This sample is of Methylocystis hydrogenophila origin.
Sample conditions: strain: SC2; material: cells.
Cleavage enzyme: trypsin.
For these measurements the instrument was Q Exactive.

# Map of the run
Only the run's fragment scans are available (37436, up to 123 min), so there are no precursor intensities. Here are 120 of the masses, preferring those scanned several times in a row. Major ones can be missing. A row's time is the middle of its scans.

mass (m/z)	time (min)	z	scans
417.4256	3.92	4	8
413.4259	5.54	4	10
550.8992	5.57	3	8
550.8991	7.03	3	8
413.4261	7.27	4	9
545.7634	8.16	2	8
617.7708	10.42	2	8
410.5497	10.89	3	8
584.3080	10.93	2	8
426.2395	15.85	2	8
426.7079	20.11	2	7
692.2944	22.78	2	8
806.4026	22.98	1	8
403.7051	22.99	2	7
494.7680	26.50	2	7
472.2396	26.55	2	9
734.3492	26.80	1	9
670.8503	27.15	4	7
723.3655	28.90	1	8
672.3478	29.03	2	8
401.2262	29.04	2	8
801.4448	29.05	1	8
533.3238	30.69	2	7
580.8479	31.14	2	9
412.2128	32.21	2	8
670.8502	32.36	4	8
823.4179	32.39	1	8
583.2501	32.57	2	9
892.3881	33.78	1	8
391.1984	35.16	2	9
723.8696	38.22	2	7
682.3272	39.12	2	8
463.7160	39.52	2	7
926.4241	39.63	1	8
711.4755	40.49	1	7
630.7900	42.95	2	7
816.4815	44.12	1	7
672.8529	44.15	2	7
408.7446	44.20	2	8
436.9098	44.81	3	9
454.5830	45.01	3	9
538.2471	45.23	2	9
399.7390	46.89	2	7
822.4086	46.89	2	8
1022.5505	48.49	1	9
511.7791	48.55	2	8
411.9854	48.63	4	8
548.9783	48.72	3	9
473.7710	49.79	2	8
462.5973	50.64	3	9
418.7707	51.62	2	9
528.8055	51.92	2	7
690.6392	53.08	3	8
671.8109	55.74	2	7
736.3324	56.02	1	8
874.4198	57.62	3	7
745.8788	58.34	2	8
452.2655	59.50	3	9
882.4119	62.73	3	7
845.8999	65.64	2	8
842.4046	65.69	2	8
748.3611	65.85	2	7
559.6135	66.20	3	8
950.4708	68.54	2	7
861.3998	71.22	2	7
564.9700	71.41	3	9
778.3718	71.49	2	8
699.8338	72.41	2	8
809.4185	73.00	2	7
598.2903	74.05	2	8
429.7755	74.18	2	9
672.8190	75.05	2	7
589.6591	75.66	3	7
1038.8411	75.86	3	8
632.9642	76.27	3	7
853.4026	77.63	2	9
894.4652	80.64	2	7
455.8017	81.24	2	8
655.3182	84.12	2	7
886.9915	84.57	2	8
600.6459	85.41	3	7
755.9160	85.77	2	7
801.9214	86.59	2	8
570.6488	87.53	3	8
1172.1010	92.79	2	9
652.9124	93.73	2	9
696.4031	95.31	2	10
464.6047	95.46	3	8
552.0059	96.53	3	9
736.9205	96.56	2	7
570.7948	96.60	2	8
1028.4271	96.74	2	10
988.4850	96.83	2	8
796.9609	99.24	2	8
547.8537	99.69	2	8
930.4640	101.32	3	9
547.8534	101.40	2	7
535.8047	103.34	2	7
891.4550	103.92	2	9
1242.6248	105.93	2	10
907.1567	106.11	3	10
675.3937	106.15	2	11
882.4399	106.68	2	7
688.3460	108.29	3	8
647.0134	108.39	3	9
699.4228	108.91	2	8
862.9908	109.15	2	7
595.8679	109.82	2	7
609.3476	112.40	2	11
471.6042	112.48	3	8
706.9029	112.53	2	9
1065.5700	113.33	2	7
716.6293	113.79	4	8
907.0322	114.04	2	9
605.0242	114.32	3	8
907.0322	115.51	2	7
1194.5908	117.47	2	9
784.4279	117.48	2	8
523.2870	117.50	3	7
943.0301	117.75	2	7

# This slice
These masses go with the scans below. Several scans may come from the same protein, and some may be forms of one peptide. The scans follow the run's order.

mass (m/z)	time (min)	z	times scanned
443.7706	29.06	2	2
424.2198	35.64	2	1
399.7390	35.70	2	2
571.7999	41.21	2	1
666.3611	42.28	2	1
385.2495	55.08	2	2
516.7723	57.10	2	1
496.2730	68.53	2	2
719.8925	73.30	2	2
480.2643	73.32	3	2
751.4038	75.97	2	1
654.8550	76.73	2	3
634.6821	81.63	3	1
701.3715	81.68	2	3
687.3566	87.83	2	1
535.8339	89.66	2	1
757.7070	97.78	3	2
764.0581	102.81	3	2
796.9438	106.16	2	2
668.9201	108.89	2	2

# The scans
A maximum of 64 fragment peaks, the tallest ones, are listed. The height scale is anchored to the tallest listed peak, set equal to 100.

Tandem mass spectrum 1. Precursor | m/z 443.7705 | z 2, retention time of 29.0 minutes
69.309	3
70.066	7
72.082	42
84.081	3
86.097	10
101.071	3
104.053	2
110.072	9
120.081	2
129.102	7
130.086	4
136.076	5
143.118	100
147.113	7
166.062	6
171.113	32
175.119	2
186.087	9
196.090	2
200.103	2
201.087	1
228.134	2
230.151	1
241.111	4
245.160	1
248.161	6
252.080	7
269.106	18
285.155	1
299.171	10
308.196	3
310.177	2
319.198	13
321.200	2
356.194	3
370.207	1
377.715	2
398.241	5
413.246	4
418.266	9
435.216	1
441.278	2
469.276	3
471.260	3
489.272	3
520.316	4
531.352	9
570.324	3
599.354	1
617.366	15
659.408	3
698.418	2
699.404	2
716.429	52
Fragment ions:
72.08	V immonium
84.08	K-NH3 immonium
86.10	L/I immonium
101.07	Q immonium
129.10	y1-H2O+
130.09	y1-NH3+
143.12	a2+
147.11	y1+
171.11	b2+
186.09	GQ internal
228.13	b3+
230.15	y2-H2O+
248.16	y2+
285.16	VGQ internal
299.17	GQI internal
319.20	y3+
321.20	y6-H2O++
356.19	b4+
398.24	VGQI internal
418.27	y4+
469.28	b5+
531.35	y5+
659.41	y6+
698.42	y7-H2O+
699.40	y7-NH3+
716.43	y7+
Proposed peptides:
1) AVGQIVATK	very strong

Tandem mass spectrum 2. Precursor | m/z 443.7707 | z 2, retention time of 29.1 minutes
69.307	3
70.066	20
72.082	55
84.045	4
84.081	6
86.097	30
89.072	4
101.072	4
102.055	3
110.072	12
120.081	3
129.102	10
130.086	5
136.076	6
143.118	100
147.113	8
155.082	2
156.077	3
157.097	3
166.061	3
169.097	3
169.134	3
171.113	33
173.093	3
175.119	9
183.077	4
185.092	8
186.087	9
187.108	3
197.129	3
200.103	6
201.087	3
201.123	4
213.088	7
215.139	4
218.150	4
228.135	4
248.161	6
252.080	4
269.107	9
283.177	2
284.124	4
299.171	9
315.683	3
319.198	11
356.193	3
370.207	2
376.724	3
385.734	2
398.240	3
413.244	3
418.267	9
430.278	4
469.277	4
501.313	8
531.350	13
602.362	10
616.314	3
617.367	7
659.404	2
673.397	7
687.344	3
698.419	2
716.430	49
The same precursor as scan 1 and at about the same time. The peaks in common include that scan's b5+, y1+, y2+, y3+, y4+, y5+, y6+ and y7+.
Fragment ions:
72.08	V immonium
84.05	Q-NH3 immonium
84.08	K-NH3 immonium
86.10	L/I immonium
101.07	Q immonium
129.10	y1-H2O+
130.09	y1-NH3+
143.12	a2+
147.11	y1+
155.08	AT-H2O internal
157.10	VG internal
171.11	b2+
173.09	AT internal
186.09	GQ internal
201.12	y4-NH3++
228.14	b3+
248.16	y2+
299.17	GQI internal
319.20	y3+
356.19	b4+
398.24	VGQI internal
418.27	y4+
469.28	b5+
531.35	y5+
659.40	y6+
698.42	y7-H2O+
716.43	y7+
Proposed peptides:
1) AVGQIVATK	very strong

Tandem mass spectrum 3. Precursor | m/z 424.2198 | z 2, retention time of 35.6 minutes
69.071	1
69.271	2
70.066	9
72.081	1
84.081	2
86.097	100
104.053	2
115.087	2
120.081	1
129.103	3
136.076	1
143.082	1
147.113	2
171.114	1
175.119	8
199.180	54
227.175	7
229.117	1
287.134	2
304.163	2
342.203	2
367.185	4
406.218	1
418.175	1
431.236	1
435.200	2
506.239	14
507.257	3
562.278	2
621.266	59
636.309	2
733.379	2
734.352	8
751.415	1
Fragment ions:
72.08	V immonium
86.10	L/I immonium
104.05	M immonium
175.12	y1+
229.12	VE internal
287.13	y2-NH3+
304.16	y2+
342.20	b3+
418.18	y3-NH3+
435.20	y3+
506.24	y4+
734.35	y6+
Proposed peptides:
1) LVEAMER	strong

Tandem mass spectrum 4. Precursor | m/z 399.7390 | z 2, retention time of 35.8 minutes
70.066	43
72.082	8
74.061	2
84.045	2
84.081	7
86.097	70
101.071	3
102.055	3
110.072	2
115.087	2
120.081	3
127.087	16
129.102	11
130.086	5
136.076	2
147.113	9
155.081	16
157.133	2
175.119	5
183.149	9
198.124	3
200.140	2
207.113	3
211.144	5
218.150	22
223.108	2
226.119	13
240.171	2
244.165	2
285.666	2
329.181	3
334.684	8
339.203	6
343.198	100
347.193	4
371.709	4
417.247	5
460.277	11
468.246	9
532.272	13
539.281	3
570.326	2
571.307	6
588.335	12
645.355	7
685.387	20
Fragment ions:
70.07	P immonium
84.05	E-H2O immonium
84.08	K-NH3 immonium
86.10	L/I immonium
101.07	Q immonium
102.06	E immonium
129.10	y1-H2O+
130.09	y1-NH3+
147.11	y1+
183.15	a2+
198.12	PQ-CO internal
200.14	y2-H2O+
211.14	b2+
218.15	y2+
226.12	PQ internal
285.67	y5-H2O++
329.18	y3-H2O+
334.68	y6-NH3++
339.20	b3+
343.20	y6++
347.19	y3+
460.28	y4+
468.25	PQIE internal
539.28	PQIEA internal
570.33	y5-H2O+
571.31	y5-NH3+
588.34	y5+
685.39	y6+
Proposed peptides:
1) LPQIEAK	very strong

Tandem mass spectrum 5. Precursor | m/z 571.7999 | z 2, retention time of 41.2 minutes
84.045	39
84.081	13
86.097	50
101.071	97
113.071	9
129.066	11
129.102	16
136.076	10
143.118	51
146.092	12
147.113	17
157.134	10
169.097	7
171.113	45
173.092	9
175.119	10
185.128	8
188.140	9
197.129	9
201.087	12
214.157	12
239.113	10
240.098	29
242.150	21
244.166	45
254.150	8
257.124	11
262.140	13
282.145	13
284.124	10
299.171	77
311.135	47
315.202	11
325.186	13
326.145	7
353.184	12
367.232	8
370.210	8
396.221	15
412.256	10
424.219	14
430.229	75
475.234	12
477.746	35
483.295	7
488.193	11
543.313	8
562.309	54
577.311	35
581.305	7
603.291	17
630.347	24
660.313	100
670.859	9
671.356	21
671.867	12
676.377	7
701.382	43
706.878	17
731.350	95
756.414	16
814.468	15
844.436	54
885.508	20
Fragment ions:
84.05	Q-NH3 immonium
84.08	K-NH3 immonium
86.10	L/I immonium
101.07	Q immonium
129.10	y1-H2O+
143.12	a2+
147.11	y1+
171.11	b2+
242.15	LAG internal
244.17	y2+
282.15	b3-NH3+
299.17	b3+
315.20	y3+
370.21	QLAG internal
412.26	b4+
475.23	y4+
483.30	b5+
603.29	y6+
660.31	y7+
731.35	y8+
844.44	y9+
Proposed peptides:
1) GLQLAGGAC[Carbamidomethyl]APK	very strong
Probably co-isolated: QQALASLPADK [z=2] - b2+ 257.12, y2+ 262.14, y4+ 430.23, y5+ 543.31, y6+ 630.35, y7+ 701.38, y8+ 814.47, y9+ 885.51

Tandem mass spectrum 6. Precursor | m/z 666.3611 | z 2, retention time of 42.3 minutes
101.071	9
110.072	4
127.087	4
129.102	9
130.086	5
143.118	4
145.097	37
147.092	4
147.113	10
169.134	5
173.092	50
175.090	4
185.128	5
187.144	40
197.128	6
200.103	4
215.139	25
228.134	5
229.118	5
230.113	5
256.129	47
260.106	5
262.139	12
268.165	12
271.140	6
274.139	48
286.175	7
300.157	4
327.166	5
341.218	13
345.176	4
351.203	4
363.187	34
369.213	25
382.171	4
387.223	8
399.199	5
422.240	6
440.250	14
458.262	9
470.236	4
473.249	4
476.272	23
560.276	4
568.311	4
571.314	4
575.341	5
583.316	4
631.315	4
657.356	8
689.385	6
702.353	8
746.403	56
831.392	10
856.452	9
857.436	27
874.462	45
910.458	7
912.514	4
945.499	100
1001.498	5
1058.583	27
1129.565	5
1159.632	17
Fragment ions:
101.07	Q immonium
129.10	y1-H2O+
130.09	y1-NH3+
145.10	a2+
147.11	y1+
173.09	b2+
185.13	LA internal
187.14	TL-CO internal
197.13	TL-H2O internal
200.10	AQ internal
215.14	TL internal
256.13	b3-H2O+
262.14	y2+
268.17	ATL-H2O internal
271.14	GNV internal
274.14	b3+
286.18	ATL internal
345.18	y3-H2O+
363.19	y3+
369.21	b4-H2O+
387.22	b4+
399.20	QGNV internal
440.25	b5-H2O+
458.26	b5+
473.25	y9++
476.27	y4+
568.31	b6-H2O+
571.31	y11-H2O++
575.34	y5+
657.36	precursor-H2O++
689.39	y6+
746.40	y7+
856.45	b9+
857.44	y8-NH3+
874.46	y8+
945.50	y9+
1058.58	y10+
1159.63	y11+
Proposed peptides:
1) TATLAQGNVITDK	very strong

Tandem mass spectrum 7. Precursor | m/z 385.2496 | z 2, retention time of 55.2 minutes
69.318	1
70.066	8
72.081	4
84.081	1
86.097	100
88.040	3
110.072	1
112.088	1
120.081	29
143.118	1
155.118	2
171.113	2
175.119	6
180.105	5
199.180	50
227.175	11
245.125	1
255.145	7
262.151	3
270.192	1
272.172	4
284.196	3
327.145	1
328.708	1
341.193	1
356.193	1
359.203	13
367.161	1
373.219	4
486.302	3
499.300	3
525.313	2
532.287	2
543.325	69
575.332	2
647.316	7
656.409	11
Fragment ions:
70.07	P immonium
86.10	L/I immonium
112.09	R-NH3 immonium
143.12	LG-CO internal
171.11	LG internal
175.12	y1+
199.18	a2+
227.18	b2+
255.15	y2-NH3+
272.17	y2+
284.20	b3+
328.71	y6++
356.19	y3-NH3+
373.22	y3+
486.30	y4+
525.31	y5-H2O+
543.33	y5+
656.41	y6+
Proposed peptides:
1) LLGLTPR	very strong

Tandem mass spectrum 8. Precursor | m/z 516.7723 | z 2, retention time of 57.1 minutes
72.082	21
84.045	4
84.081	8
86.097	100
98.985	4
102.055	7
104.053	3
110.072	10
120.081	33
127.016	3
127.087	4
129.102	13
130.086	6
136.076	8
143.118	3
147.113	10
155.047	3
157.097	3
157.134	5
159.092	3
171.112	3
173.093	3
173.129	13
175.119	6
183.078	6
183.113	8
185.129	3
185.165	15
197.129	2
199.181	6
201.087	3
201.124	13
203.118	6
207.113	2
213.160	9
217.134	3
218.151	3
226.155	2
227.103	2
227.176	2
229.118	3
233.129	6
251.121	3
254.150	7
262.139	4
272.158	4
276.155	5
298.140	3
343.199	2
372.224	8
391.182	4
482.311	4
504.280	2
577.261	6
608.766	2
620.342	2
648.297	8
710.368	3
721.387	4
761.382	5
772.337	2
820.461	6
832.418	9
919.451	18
Fragment ions:
84.05	E-H2O immonium
84.08	K-NH3 immonium
86.10	L/I immonium
102.06	E immonium
129.10	y1-H2O+
130.09	y1-NH3+
147.11	y1+
157.13	AL-CO internal
159.09	W immonium
173.13	a2+
183.11	b2-H2O+
185.13	AL internal
201.12	b2+
254.15	b3-H2O+
272.16	b3+
276.16	y2+
343.20	SALA internal
391.18	y3+
577.26	y4+
648.30	y5+
761.38	y6+
832.42	y7+
919.45	y8+
Proposed peptides:
1) ISALAWDEK	very strong

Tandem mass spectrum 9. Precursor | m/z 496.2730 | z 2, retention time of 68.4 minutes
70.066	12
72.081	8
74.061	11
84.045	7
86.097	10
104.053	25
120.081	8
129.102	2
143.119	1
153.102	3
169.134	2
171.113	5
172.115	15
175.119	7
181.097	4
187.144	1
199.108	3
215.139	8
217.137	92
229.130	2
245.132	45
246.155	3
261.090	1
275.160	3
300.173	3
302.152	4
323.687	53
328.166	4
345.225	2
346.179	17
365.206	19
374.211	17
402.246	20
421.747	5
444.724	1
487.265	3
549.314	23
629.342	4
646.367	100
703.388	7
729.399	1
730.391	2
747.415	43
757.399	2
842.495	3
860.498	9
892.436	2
Fragment ions:
70.07	P immonium
72.08	V immonium
74.06	T immonium
86.10	L/I immonium
104.05	M immonium
120.08	F immonium
143.12	VA-CO internal
171.11	VA internal
175.12	y1+
181.10	TP-H2O internal
187.14	LT-CO internal
199.11	TP internal
215.14	LT internal
217.14	a2+
229.13	y2-NH3+
245.13	b2+
246.16	y2+
275.16	y5++
302.15	PFG internal
323.69	y6++
328.17	b3-H2O+
345.23	y3+
346.18	b3+
365.21	y7-H2O++
374.21	y7++
402.25	y4+
421.75	y8-H2O++
487.27	precursor-H2O++
549.31	y5+
629.34	y6-NH3+
646.37	y6+
729.40	y7-H2O+
730.39	y7-NH3+
747.42	y7+
842.50	y8-H2O+
860.50	y8+
Proposed peptides:
1) MLTPFGVAR	very strong

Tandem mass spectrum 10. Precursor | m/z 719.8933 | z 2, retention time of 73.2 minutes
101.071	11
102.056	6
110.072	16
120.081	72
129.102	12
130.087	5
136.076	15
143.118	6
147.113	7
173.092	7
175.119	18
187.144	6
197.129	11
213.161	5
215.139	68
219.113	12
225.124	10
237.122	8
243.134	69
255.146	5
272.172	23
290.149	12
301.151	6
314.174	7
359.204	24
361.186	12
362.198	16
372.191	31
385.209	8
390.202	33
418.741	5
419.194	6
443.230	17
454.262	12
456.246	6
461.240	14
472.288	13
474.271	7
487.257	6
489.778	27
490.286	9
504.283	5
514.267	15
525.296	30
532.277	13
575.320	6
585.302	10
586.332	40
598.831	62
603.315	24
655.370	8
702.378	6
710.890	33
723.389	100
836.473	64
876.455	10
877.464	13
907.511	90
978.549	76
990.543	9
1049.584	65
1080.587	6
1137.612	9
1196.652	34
Fragment ions:
102.06	a1+
110.07	H immonium
120.08	F immonium
175.12	y1+
215.14	a2+
219.11	FA internal
225.12	b2-H2O+
243.13	b2+
255.15	y2-NH3+
272.17	y2+
290.15	FAA internal
359.20	y3+
361.19	FAAA internal
362.20	y6++
372.19	b3-H2O+
390.20	b3+
418.74	y7++
443.23	b4-H2O+
454.26	y8++
461.24	b4+
472.29	y4+
489.78	y9++
504.28	a5+
514.27	b5-H2O+
525.30	y10++
532.28	b5+
575.32	a6+
585.30	b6-H2O+
586.33	y5+
598.83	y11++
603.32	b6+
655.37	y12++
710.89	precursor-H2O++
723.39	y6+
836.47	y7+
907.51	y8+
978.55	y9+
1049.58	y10+
1080.59	b10+
1196.65	y11+
Proposed peptides:
1) ELFAAAIHNLSPR	very strong

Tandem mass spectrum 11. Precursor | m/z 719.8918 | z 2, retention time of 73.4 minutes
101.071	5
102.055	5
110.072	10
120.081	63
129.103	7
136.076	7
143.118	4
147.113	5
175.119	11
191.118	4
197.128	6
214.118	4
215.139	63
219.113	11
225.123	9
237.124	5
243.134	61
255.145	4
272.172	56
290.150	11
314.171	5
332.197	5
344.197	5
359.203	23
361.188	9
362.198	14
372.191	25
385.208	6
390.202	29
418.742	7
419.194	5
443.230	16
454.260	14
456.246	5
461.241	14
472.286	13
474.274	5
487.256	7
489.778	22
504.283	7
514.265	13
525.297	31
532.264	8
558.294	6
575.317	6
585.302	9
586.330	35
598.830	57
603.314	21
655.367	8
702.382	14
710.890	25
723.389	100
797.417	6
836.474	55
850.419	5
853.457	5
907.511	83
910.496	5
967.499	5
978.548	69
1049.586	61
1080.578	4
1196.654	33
The same precursor as scan 10 and at about the same time. Shared peaks include scan 10's y8++, y9+, y9++, y10+, y10++, y11+, y11++ and y12++.
Fragment ions:
102.06	a1+
110.07	H immonium
120.08	F immonium
175.12	y1+
191.12	FA-CO internal
214.12	AAA internal
215.14	a2+
219.11	FA internal
225.12	b2-H2O+
243.13	b2+
255.15	y2-NH3+
272.17	y2+
290.15	FAA internal
332.20	LFA internal
359.20	y3+
361.19	FAAA internal
362.20	y6++
372.19	b3-H2O+
390.20	b3+
418.74	y7++
443.23	b4-H2O+
454.26	y8++
461.24	b4+
472.29	y4+
489.78	y9++
514.27	b5-H2O+
525.30	y10++
575.32	a6+
585.30	b6-H2O+
586.33	y5+
598.83	y11++
603.31	b6+
655.37	y12++
710.89	precursor-H2O++
723.39	y6+
836.47	y7+
853.46	b8+
907.51	y8+
967.50	b9+
978.55	y9+
1049.59	y10+
1080.58	b10+
1196.65	y11+
Proposed peptides:
1) ELFAAAIHNLSPR	very strong

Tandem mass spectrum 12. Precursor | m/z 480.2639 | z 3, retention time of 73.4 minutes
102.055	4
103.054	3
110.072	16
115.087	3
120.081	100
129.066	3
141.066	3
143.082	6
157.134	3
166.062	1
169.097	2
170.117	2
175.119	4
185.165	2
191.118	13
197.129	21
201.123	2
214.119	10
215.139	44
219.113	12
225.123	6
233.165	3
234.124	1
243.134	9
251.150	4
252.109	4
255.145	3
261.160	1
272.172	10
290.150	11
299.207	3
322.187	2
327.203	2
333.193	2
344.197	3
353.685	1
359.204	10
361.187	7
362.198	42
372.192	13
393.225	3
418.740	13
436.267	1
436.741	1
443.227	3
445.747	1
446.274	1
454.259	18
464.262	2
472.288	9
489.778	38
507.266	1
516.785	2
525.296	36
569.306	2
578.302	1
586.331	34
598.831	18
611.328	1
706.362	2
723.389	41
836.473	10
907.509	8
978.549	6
Same neutral mass as scan 11, at another charge and at about the same time. Shared peaks include scan 11's y7+, y7++, y8+, y8++, y9+, y9++, y10++ and y11++.
Fragment ions:
102.06	a1+
110.07	H immonium
115.09	AA-CO internal
120.08	F immonium
143.08	AA internal
175.12	y1+
191.12	FA-CO internal
201.12	LS internal
214.12	AAA internal
215.14	a2+
219.11	FA internal
225.12	b2-H2O+
233.17	LF-CO internal
243.13	b2+
251.15	IH internal
252.11	HN internal
255.15	y2-NH3+
261.16	LF internal
272.17	y2+
290.15	FAA internal
322.19	AIH internal
327.20	AAAI internal
353.69	y6-NH3++
359.20	y3+
361.19	FAAA internal
362.20	y6++
372.19	b3-H2O+
393.23	AAIH internal
418.74	y7++
443.23	b4-H2O+
445.75	y8-NH3++
454.26	y8++
472.29	y4+
489.78	y9++
516.79	y10-NH3++
525.30	y10++
569.31	y5-NH3+
586.33	y5+
598.83	y11++
706.36	y6-NH3+
723.39	y6+
836.47	y7+
907.51	y8+
978.55	y9+
Proposed peptides:
1) ELFAAAIHNLSPR	very strong

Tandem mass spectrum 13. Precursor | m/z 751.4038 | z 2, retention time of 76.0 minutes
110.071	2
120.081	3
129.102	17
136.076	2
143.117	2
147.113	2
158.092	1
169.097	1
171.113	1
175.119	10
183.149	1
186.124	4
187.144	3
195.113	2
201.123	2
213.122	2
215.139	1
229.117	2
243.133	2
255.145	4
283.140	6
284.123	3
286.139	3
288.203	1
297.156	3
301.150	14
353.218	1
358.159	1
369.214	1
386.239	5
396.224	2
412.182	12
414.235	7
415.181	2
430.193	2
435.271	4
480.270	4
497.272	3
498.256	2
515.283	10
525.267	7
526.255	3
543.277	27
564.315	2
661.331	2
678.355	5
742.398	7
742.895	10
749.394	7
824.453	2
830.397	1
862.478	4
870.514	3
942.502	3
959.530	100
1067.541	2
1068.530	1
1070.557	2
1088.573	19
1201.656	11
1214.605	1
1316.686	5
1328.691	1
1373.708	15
Fragment ions:
120.08	F immonium
158.09	y1-NH3+
169.10	b2-NH3+
175.12	y1+
186.12	b2+
201.12	DL-CO internal
215.14	LE-CO internal
229.12	DL internal
243.13	LE internal
283.14	b3-H2O+
284.12	b3-NH3+
286.14	GDL internal
288.20	y2+
301.15	b3+
358.16	DLE internal
386.24	a4+
396.22	b4-H2O+
414.24	b4+
415.18	GDLE internal
435.27	y3+
480.27	y8++
515.28	a5+
525.27	b5-H2O+
526.26	b5-NH3+
543.28	b5+
564.32	y4+
661.33	y5-NH3+
678.36	y5+
742.40	precursor-H2O++
742.90	precursor-NH3++
749.39	y6+
824.45	b8+
862.48	y7+
942.50	y8-NH3+
959.53	y8+
1067.54	b10+
1070.56	y9-H2O+
1088.57	y9+
1201.66	y10+
1214.61	b11+
1316.69	y11+
1373.71	y12+
Proposed peptides:
1) KGDLEPLANEFLR	very strong

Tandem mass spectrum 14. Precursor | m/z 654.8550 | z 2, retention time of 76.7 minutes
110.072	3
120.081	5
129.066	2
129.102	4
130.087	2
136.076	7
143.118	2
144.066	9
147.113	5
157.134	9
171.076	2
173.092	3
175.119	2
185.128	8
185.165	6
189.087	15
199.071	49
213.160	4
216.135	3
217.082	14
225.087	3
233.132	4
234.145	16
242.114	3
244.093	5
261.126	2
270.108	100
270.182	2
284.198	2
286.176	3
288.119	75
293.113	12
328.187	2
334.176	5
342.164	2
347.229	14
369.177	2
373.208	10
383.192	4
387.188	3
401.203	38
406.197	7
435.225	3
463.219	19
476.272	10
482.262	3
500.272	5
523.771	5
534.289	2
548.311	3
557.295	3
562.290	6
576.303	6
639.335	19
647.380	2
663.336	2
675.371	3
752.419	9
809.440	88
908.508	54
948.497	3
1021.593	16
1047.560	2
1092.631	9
Fragment ions:
129.10	y1-H2O+
130.09	y1-NH3+
136.08	Y immonium
147.11	y1+
157.13	AL-CO internal
173.09	TA internal
185.13	AL internal
185.17	LV-CO internal
189.09	a2+
199.07	b2-H2O+
213.16	LV internal
216.14	y2-H2O+
217.08	b2+
234.15	y2+
270.11	b3-H2O+
270.18	LVG internal
284.20	ALV internal
286.18	TAL internal
288.12	b3+
293.11	YE internal
334.18	GIY internal
347.23	y3+
373.21	a4+
383.19	b4-H2O+
401.20	b4+
406.20	IYE internal
463.22	GIYE internal
476.27	y4+
482.26	b5-H2O+
500.27	b5+
557.30	b6+
639.34	y5+
752.42	y6+
809.44	y7+
908.51	y8+
1021.59	y9+
1092.63	y10+
Proposed peptides:
1) DTALVGIYEISK	very strong

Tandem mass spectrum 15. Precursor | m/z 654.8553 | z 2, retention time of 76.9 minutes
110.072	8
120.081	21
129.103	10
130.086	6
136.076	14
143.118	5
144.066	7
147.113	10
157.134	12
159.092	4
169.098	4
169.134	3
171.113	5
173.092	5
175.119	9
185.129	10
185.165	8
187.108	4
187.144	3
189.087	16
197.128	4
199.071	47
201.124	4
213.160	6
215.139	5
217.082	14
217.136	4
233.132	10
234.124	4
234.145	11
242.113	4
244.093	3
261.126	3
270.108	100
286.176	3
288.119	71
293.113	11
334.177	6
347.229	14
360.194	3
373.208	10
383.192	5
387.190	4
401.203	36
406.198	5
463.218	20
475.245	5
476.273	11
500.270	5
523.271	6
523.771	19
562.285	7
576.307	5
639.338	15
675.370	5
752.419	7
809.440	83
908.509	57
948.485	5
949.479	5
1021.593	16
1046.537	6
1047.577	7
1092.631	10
The same precursor as scan 14 and at about the same time. The peaks in common include scan 14's y3+, y4+, y5+, y6+, y7+, y8+, y9+ and y10+.
Fragment ions:
129.10	y1-H2O+
130.09	y1-NH3+
136.08	Y immonium
143.12	GI-CO internal
147.11	y1+
157.13	AL-CO internal
171.11	GI internal
173.09	TA internal
185.13	AL internal
185.17	LV-CO internal
189.09	a2+
199.07	b2-H2O+
201.12	IS internal
213.16	LV internal
217.08	b2+
234.15	y2+
270.11	b3-H2O+
286.18	TAL internal
288.12	b3+
293.11	YE internal
334.18	GIY internal
347.23	y3+
373.21	a4+
383.19	b4-H2O+
401.20	b4+
406.20	IYE internal
463.22	GIYE internal
476.27	y4+
500.27	b5+
639.34	y5+
752.42	y6+
809.44	y7+
908.51	y8+
1021.59	y9+
1092.63	y10+
Proposed peptides:
1) DTALVGIYEISK	very strong

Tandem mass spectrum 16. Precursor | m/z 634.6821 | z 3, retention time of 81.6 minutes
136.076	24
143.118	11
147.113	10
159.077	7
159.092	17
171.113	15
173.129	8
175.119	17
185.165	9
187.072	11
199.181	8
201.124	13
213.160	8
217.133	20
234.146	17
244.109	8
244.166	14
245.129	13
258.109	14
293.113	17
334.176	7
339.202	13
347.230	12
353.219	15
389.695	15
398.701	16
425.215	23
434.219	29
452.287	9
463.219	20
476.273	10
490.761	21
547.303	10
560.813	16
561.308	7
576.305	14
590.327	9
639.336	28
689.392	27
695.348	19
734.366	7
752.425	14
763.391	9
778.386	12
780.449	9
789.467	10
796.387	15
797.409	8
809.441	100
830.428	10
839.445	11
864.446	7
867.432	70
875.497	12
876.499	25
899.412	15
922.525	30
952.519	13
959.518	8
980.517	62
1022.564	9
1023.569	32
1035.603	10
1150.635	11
Fragment ions:
136.08	Y immonium
143.12	LG-CO internal
147.11	y1+
159.08	SA internal
171.11	LG internal
173.13	IS-CO internal
187.07	AD internal
201.12	IS internal
234.15	y2+
293.11	YE internal
334.18	GIY internal
347.23	y3+
389.70	b8-H2O++
398.70	b8++
425.22	b9-H2O++
434.22	b9++
463.22	GIYE internal
476.27	y4+
490.76	b10++
547.30	b11++
639.34	y5+
695.35	b7+
752.43	y6+
778.39	b8-H2O+
809.44	y7+
867.43	b9+
922.53	y8+
952.52	a10+
980.52	b10+
1035.60	y9+
Proposed peptides:
1) ARPPSADTALLGIYEISK	very strong

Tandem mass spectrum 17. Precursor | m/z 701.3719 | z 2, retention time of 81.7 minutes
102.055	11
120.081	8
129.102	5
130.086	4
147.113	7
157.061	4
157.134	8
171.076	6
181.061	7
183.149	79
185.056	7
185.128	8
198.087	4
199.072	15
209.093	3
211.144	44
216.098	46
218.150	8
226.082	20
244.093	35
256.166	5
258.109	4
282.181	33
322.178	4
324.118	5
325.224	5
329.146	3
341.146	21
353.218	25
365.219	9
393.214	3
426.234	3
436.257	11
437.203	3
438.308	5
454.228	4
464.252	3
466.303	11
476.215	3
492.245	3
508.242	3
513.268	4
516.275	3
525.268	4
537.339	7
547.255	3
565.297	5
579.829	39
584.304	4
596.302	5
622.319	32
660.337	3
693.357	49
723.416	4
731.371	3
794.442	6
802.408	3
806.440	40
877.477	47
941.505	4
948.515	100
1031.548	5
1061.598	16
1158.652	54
Fragment ions:
102.06	E immonium
120.08	F immonium
129.10	y1-H2O+
130.09	y1-NH3+
147.11	y1+
157.13	IA-CO internal
183.15	PI-CO internal
185.13	IA internal
211.14	PI internal
216.10	a2+
218.15	y2+
226.08	b2-H2O+
244.09	b2+
256.17	IAA internal
258.11	AGE internal
282.18	PIA internal
324.12	b3-NH3+
329.15	AGEA internal
341.15	b3+
353.22	PIAA internal
365.22	y3+
426.23	a4+
436.26	y4+
437.20	b4-NH3+
454.23	b4+
466.30	PIAAL internal
508.24	b5-NH3+
525.27	b5+
537.34	PIAALA internal
565.30	y5+
579.83	y12++
596.30	b6+
622.32	y6+
693.36	y7+
806.44	y8+
877.48	y9+
948.52	y10+
1061.60	y11+
1158.65	y12+
Proposed peptides:
1) NEPIAALAGEAFAK	very strong

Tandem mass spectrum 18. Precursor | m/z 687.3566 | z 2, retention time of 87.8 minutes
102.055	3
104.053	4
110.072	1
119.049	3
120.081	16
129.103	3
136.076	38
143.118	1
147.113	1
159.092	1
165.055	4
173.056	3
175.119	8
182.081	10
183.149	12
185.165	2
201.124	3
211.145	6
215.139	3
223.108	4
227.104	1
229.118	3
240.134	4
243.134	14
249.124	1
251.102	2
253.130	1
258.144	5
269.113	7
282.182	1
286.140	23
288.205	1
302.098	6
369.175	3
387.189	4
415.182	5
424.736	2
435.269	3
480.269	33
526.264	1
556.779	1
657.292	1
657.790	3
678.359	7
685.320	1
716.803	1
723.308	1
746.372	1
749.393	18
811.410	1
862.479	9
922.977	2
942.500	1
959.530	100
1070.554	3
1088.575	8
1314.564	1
Against scan 13, the neutral mass is about 128.09 Da lighter. Recurring here: scan 13's y2+, y3+, y5+, y6+, y7+, y8+, y8++ and y9+. Moved by the same mass: that scan's b3+ to 173.06 (b2+ here), b4+ to 286.14 (b3+ here), b5+ to 415.18 (b4+ here).
Fragment ions:
102.06	E immonium
120.08	F immonium
173.06	b2+
175.12	y1+
183.15	PL-CO internal
201.12	DL-CO internal
211.15	PL internal
215.14	LE-CO internal
227.10	EP internal
229.12	DL internal
243.13	LE internal
258.14	a3+
282.18	PLA internal
286.14	b3+
288.21	y2+
387.19	a4+
415.18	b4+
435.27	y3+
480.27	y8++
678.36	y5+
749.39	y6+
862.48	y7+
942.50	y8-NH3+
959.53	y8+
1070.55	y9-H2O+
1088.58	y9+
Proposed peptides:
1) GDLEPLANEFLR	very strong

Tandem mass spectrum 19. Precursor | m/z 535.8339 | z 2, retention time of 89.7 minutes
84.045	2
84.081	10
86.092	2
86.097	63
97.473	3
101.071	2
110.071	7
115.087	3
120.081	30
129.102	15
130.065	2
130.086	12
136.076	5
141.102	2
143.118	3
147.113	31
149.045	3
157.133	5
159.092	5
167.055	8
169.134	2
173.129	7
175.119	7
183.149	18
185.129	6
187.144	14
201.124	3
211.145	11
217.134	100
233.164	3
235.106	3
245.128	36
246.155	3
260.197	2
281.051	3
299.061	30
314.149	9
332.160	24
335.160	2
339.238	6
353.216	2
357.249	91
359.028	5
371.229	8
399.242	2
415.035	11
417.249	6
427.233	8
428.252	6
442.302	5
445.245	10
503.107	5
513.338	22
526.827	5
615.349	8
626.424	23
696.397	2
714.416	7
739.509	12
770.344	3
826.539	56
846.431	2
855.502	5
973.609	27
Fragment ions:
84.08	K-NH3 immonium
86.10	L/I immonium
120.08	F immonium
129.10	y1-H2O+
130.09	y1-NH3+
147.11	y1+
173.13	SL-CO internal
183.15	PI-CO internal
201.12	SL internal
211.15	PI internal
217.13	a2+
235.11	FS internal
245.13	b2+
260.20	y2+
314.15	b3-H2O+
332.16	b3+
339.24	y3-H2O+
357.25	y3+
371.23	SLIG internal
417.25	a4+
427.23	b4-H2O+
445.25	b4+
513.34	y5+
526.83	precursor-H2O++
615.35	b6+
626.42	y6+
714.42	b7+
739.51	y7+
826.54	y8+
973.61	y9+
Proposed peptides:
1) PFSLIGVPIK	very strong

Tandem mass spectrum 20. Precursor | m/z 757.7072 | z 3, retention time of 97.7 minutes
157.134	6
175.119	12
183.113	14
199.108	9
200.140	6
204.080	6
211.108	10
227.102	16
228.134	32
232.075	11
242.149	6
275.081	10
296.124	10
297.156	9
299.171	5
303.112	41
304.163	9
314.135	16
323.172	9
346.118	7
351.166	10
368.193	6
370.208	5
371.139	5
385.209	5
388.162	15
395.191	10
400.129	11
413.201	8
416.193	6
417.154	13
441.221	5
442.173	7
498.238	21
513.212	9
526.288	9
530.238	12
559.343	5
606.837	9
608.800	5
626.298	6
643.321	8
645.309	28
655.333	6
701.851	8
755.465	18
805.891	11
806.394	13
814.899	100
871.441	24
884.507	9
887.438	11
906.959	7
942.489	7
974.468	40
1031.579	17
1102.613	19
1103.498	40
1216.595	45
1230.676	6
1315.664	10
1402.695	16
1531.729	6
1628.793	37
Fragment ions:
175.12	y1+
199.11	PE-CO internal
200.14	a2+
204.08	C[Carbamidomethyl]A-CO internal
211.11	b2-NH3+
227.10	PE internal
228.13	b2+
232.08	C[Carbamidomethyl]A internal
275.08	NC[Carbamidomethyl] internal
296.12	PES-H2O internal
303.11	C[Carbamidomethyl]AA internal
304.16	y2+
314.14	PES internal
346.12	NC[Carbamidomethyl]A internal
371.14	b3-NH3+
388.16	b3+
413.20	PESV internal
416.19	C[Carbamidomethyl]AAL internal
417.15	NC[Carbamidomethyl]AA internal
441.22	y3+
442.17	b4-NH3+
498.24	y4+
513.21	b5-NH3+
526.29	PESVL internal
530.24	b5+
608.80	y10++
626.30	b6-NH3+
643.32	b6+
645.31	y5+
655.33	PESVLE internal
701.85	y12++
805.89	y14-H2O++
806.39	y14-H2O++ M+1
814.90	y14++
871.44	y15++
887.44	y7+
906.96	y16++
974.47	y8+
1216.60	y10+
1315.66	y11+
1402.70	y12+
1531.73	y13+
1628.79	y14+
Proposed peptides:
1) LNC[Carbamidomethyl]AALPESVLESELFGHER	very strong
Probably co-isolated: LGIQAFEPVLIEGK [z=2] - y5+ 559.34, y7+ 755.47, y8+ 884.51, y9+ 1031.58, y10+ 1102.61, y11+ 1230.68

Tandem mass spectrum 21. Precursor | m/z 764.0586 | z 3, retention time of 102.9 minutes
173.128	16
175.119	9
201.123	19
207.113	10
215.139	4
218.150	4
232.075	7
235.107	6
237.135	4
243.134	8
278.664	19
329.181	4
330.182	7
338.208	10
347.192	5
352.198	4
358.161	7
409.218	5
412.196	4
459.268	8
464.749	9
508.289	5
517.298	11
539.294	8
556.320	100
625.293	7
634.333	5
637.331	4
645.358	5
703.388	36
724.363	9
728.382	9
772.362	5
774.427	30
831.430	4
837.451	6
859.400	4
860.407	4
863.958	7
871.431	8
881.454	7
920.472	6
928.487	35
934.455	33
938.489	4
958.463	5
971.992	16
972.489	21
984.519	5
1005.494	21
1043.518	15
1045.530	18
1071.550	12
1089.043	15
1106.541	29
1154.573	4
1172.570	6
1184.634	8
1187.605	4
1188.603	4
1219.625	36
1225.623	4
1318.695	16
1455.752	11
Fragment ions:
173.13	a2+
175.12	y1+
201.12	b2+
207.11	SF-CO internal
215.14	LT internal
232.08	AC[Carbamidomethyl] internal
235.11	SF internal
237.14	HV internal
278.66	y5++
330.18	b3-H2O+
352.20	y6++
409.22	SALH internal
459.27	y4+
539.29	y5-NH3+
556.32	y5+
634.33	b12-H2O++
703.39	y6+
728.38	y13++
774.43	y7+
863.96	y16++
934.46	y8+
971.99	y18++
972.49	y18++ M+1
1005.49	y9+
1045.53	y19++
1071.55	b10+
1089.04	y20++
1106.54	y10+
1184.63	b11+
1219.63	y11+
1318.70	y12+
1455.75	y13+
Proposed peptides:
1) LSFSESALHVLTAC[Carbamidomethyl]AFPGNIR	very strong

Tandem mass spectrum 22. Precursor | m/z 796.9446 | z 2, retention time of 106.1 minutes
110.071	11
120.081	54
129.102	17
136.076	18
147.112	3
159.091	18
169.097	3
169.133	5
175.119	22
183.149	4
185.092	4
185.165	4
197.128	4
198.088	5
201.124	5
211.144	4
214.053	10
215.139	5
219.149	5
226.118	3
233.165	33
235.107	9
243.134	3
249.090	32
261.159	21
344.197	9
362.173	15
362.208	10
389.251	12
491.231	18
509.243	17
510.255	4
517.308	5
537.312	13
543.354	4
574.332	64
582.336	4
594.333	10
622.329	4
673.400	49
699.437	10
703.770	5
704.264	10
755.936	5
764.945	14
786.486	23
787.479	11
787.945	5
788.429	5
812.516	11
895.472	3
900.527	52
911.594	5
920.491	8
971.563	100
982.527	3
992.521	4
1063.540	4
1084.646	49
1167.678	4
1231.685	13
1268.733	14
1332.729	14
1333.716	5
Fragment ions:
120.08	F immonium
175.12	y1+
197.13	LT-H2O internal
215.14	LT internal
233.17	a2+
249.09	TM[Oxidation] internal
261.16	b2+
344.20	b3-H2O+
362.17	LTM[Oxidation] internal
362.21	b3+
389.25	y3+
491.23	b4-H2O+
509.24	b4+
517.31	y4+
574.33	y5+
594.33	a5+
622.33	b5+
673.40	y6+
764.95	precursor-CH4SO++
786.49	y7+
787.95	precursor-H2O++
788.43	precursor-NH3++
900.53	y8+
920.49	b8+
971.56	y9+
1084.65	y10+
1167.68	y11-CH4SO+
1231.69	y11+
1268.73	y12-CH4SO+
1332.73	y12+
Proposed peptides:
1) FLTM[Oxidation]IANLVGQTLR	very strong

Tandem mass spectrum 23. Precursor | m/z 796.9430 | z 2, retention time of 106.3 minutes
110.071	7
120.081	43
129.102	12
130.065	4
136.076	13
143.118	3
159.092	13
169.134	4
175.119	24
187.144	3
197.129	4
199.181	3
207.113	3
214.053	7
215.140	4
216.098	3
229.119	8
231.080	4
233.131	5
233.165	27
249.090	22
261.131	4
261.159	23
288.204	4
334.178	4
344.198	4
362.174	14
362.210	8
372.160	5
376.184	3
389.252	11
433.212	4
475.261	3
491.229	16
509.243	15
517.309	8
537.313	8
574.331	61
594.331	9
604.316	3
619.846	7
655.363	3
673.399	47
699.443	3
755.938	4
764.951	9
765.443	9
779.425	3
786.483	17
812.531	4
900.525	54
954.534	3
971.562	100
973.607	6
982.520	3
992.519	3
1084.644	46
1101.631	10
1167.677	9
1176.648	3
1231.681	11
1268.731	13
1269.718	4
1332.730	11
The same precursor as scan 22 and at about the same time. Recurring here: scan 22's y5+, y6+, y7+, y8+, y9+, y10+, y11+ and y12+.
Fragment ions:
120.08	F immonium
175.12	y1+
187.14	LT-CO internal
197.13	LT-H2O internal
215.14	LT internal
231.08	TM[Oxidation]-H2O internal
233.17	a2+
249.09	TM[Oxidation] internal
261.16	b2+
288.20	y2+
344.20	b3-H2O+
362.17	LTM[Oxidation] internal
362.21	b3+
389.25	y3+
433.21	TM[Oxidation]IA internal
475.26	LTM[Oxidation]I internal
491.23	b4-H2O+
509.24	b4+
517.31	y4+
574.33	y5+
604.32	b5-H2O+
673.40	y6+
786.48	y7+
900.53	y8+
954.53	y9-NH3+
971.56	y9+
1084.64	y10+
1167.68	y11-CH4SO+
1231.68	y11+
1268.73	y12-CH4SO+
1332.73	y12+
Proposed peptides:
1) FLTM[Oxidation]IANLVGQTLR	very strong

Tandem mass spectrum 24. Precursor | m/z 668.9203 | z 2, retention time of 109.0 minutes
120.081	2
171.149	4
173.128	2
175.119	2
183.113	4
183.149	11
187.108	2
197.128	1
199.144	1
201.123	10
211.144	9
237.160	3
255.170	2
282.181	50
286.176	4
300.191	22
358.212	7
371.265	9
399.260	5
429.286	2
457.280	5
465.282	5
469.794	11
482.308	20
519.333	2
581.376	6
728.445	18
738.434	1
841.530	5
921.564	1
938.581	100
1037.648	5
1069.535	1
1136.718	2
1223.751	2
Fragment ions:
120.08	F immonium
171.15	VV-CO internal
173.13	a2+
175.12	y1+
183.11	b2-H2O+
183.15	PI-CO internal
187.11	SV internal
197.13	VP internal
199.14	VV internal
201.12	b2+
211.14	PI internal
282.18	b3-H2O+
286.18	SVV internal
300.19	b3+
358.21	PIF internal
371.27	a4+
399.26	b4+
457.28	VPIF internal
465.28	y4-NH3+
469.79	y8++
482.31	y4+
519.33	y9++
581.38	y5+
728.45	y6+
841.53	y7+
938.58	y8+
1037.65	y9+
1136.72	y10+
1223.75	y11+
Proposed peptides:
1) ISVVPIFVPPLR	very strong

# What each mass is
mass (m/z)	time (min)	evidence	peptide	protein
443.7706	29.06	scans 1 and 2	AVGQIVATK	nifA
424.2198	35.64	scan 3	LVEAMER	a variant or close relative of nifA
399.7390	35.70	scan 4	LPQIEAK	nifA
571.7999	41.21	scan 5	GLQLAGGAC[Carbamidomethyl]APK	nifA
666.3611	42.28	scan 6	TATLAQGNVITDK	nifA
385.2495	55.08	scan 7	LLGLTPR	nifA
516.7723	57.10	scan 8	ISALAWDEK	WD40 repeat domain-containing protein (A0ABX6EEG3)
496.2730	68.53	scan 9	MLTPFGVAR	Uncharacterized protein (A0ABX6EGX5)
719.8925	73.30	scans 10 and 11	ELFAAAIHNLSPR	nifA
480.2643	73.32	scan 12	ELFAAAIHNLSPR	nifA
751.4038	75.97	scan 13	KGDLEPLANEFLR	nifA
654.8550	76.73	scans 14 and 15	DTALVGIYEISK	nifA
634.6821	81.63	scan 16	ARPPSADTALLGIYEISK	a variant or close relative of nifA
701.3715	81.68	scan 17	NEPIAALAGEAFAK	Uncharacterized protein (A0ABX6EGX5)
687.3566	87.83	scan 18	GDLEPLANEFLR	nifA
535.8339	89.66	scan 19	PFSLIGVPIK	nifA
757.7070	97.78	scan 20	LNC[Carbamidomethyl]AALPESVLESELFGHER	nifA
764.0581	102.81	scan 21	LSFSESALHVLTAC[Carbamidomethyl]AFPGNIR	nifA
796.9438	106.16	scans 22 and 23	FLTM[Oxidation]IANLVGQTLR	nifA
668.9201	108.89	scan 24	ISVVPIFVPPLR	nifA

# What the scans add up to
- Scans 1, 2, 3, 4, 5, 6, 7, 10, 11, 12, 13, 14, 15, 16, 18, 19, 20, 21, 22, 23 and 24: 16 peptides of Nif-specific regulatory protein (nifA, A0A3G8M8G2, Methylocystis rosea) or of its close relatives.
- Scans 9 and 17: 2 peptides of Uncharacterized protein (F7D13_06245, A0ABX6EGX5, Methylocystis rosea). These scans cover residues 10-23 and 33-41 of its 172 residues.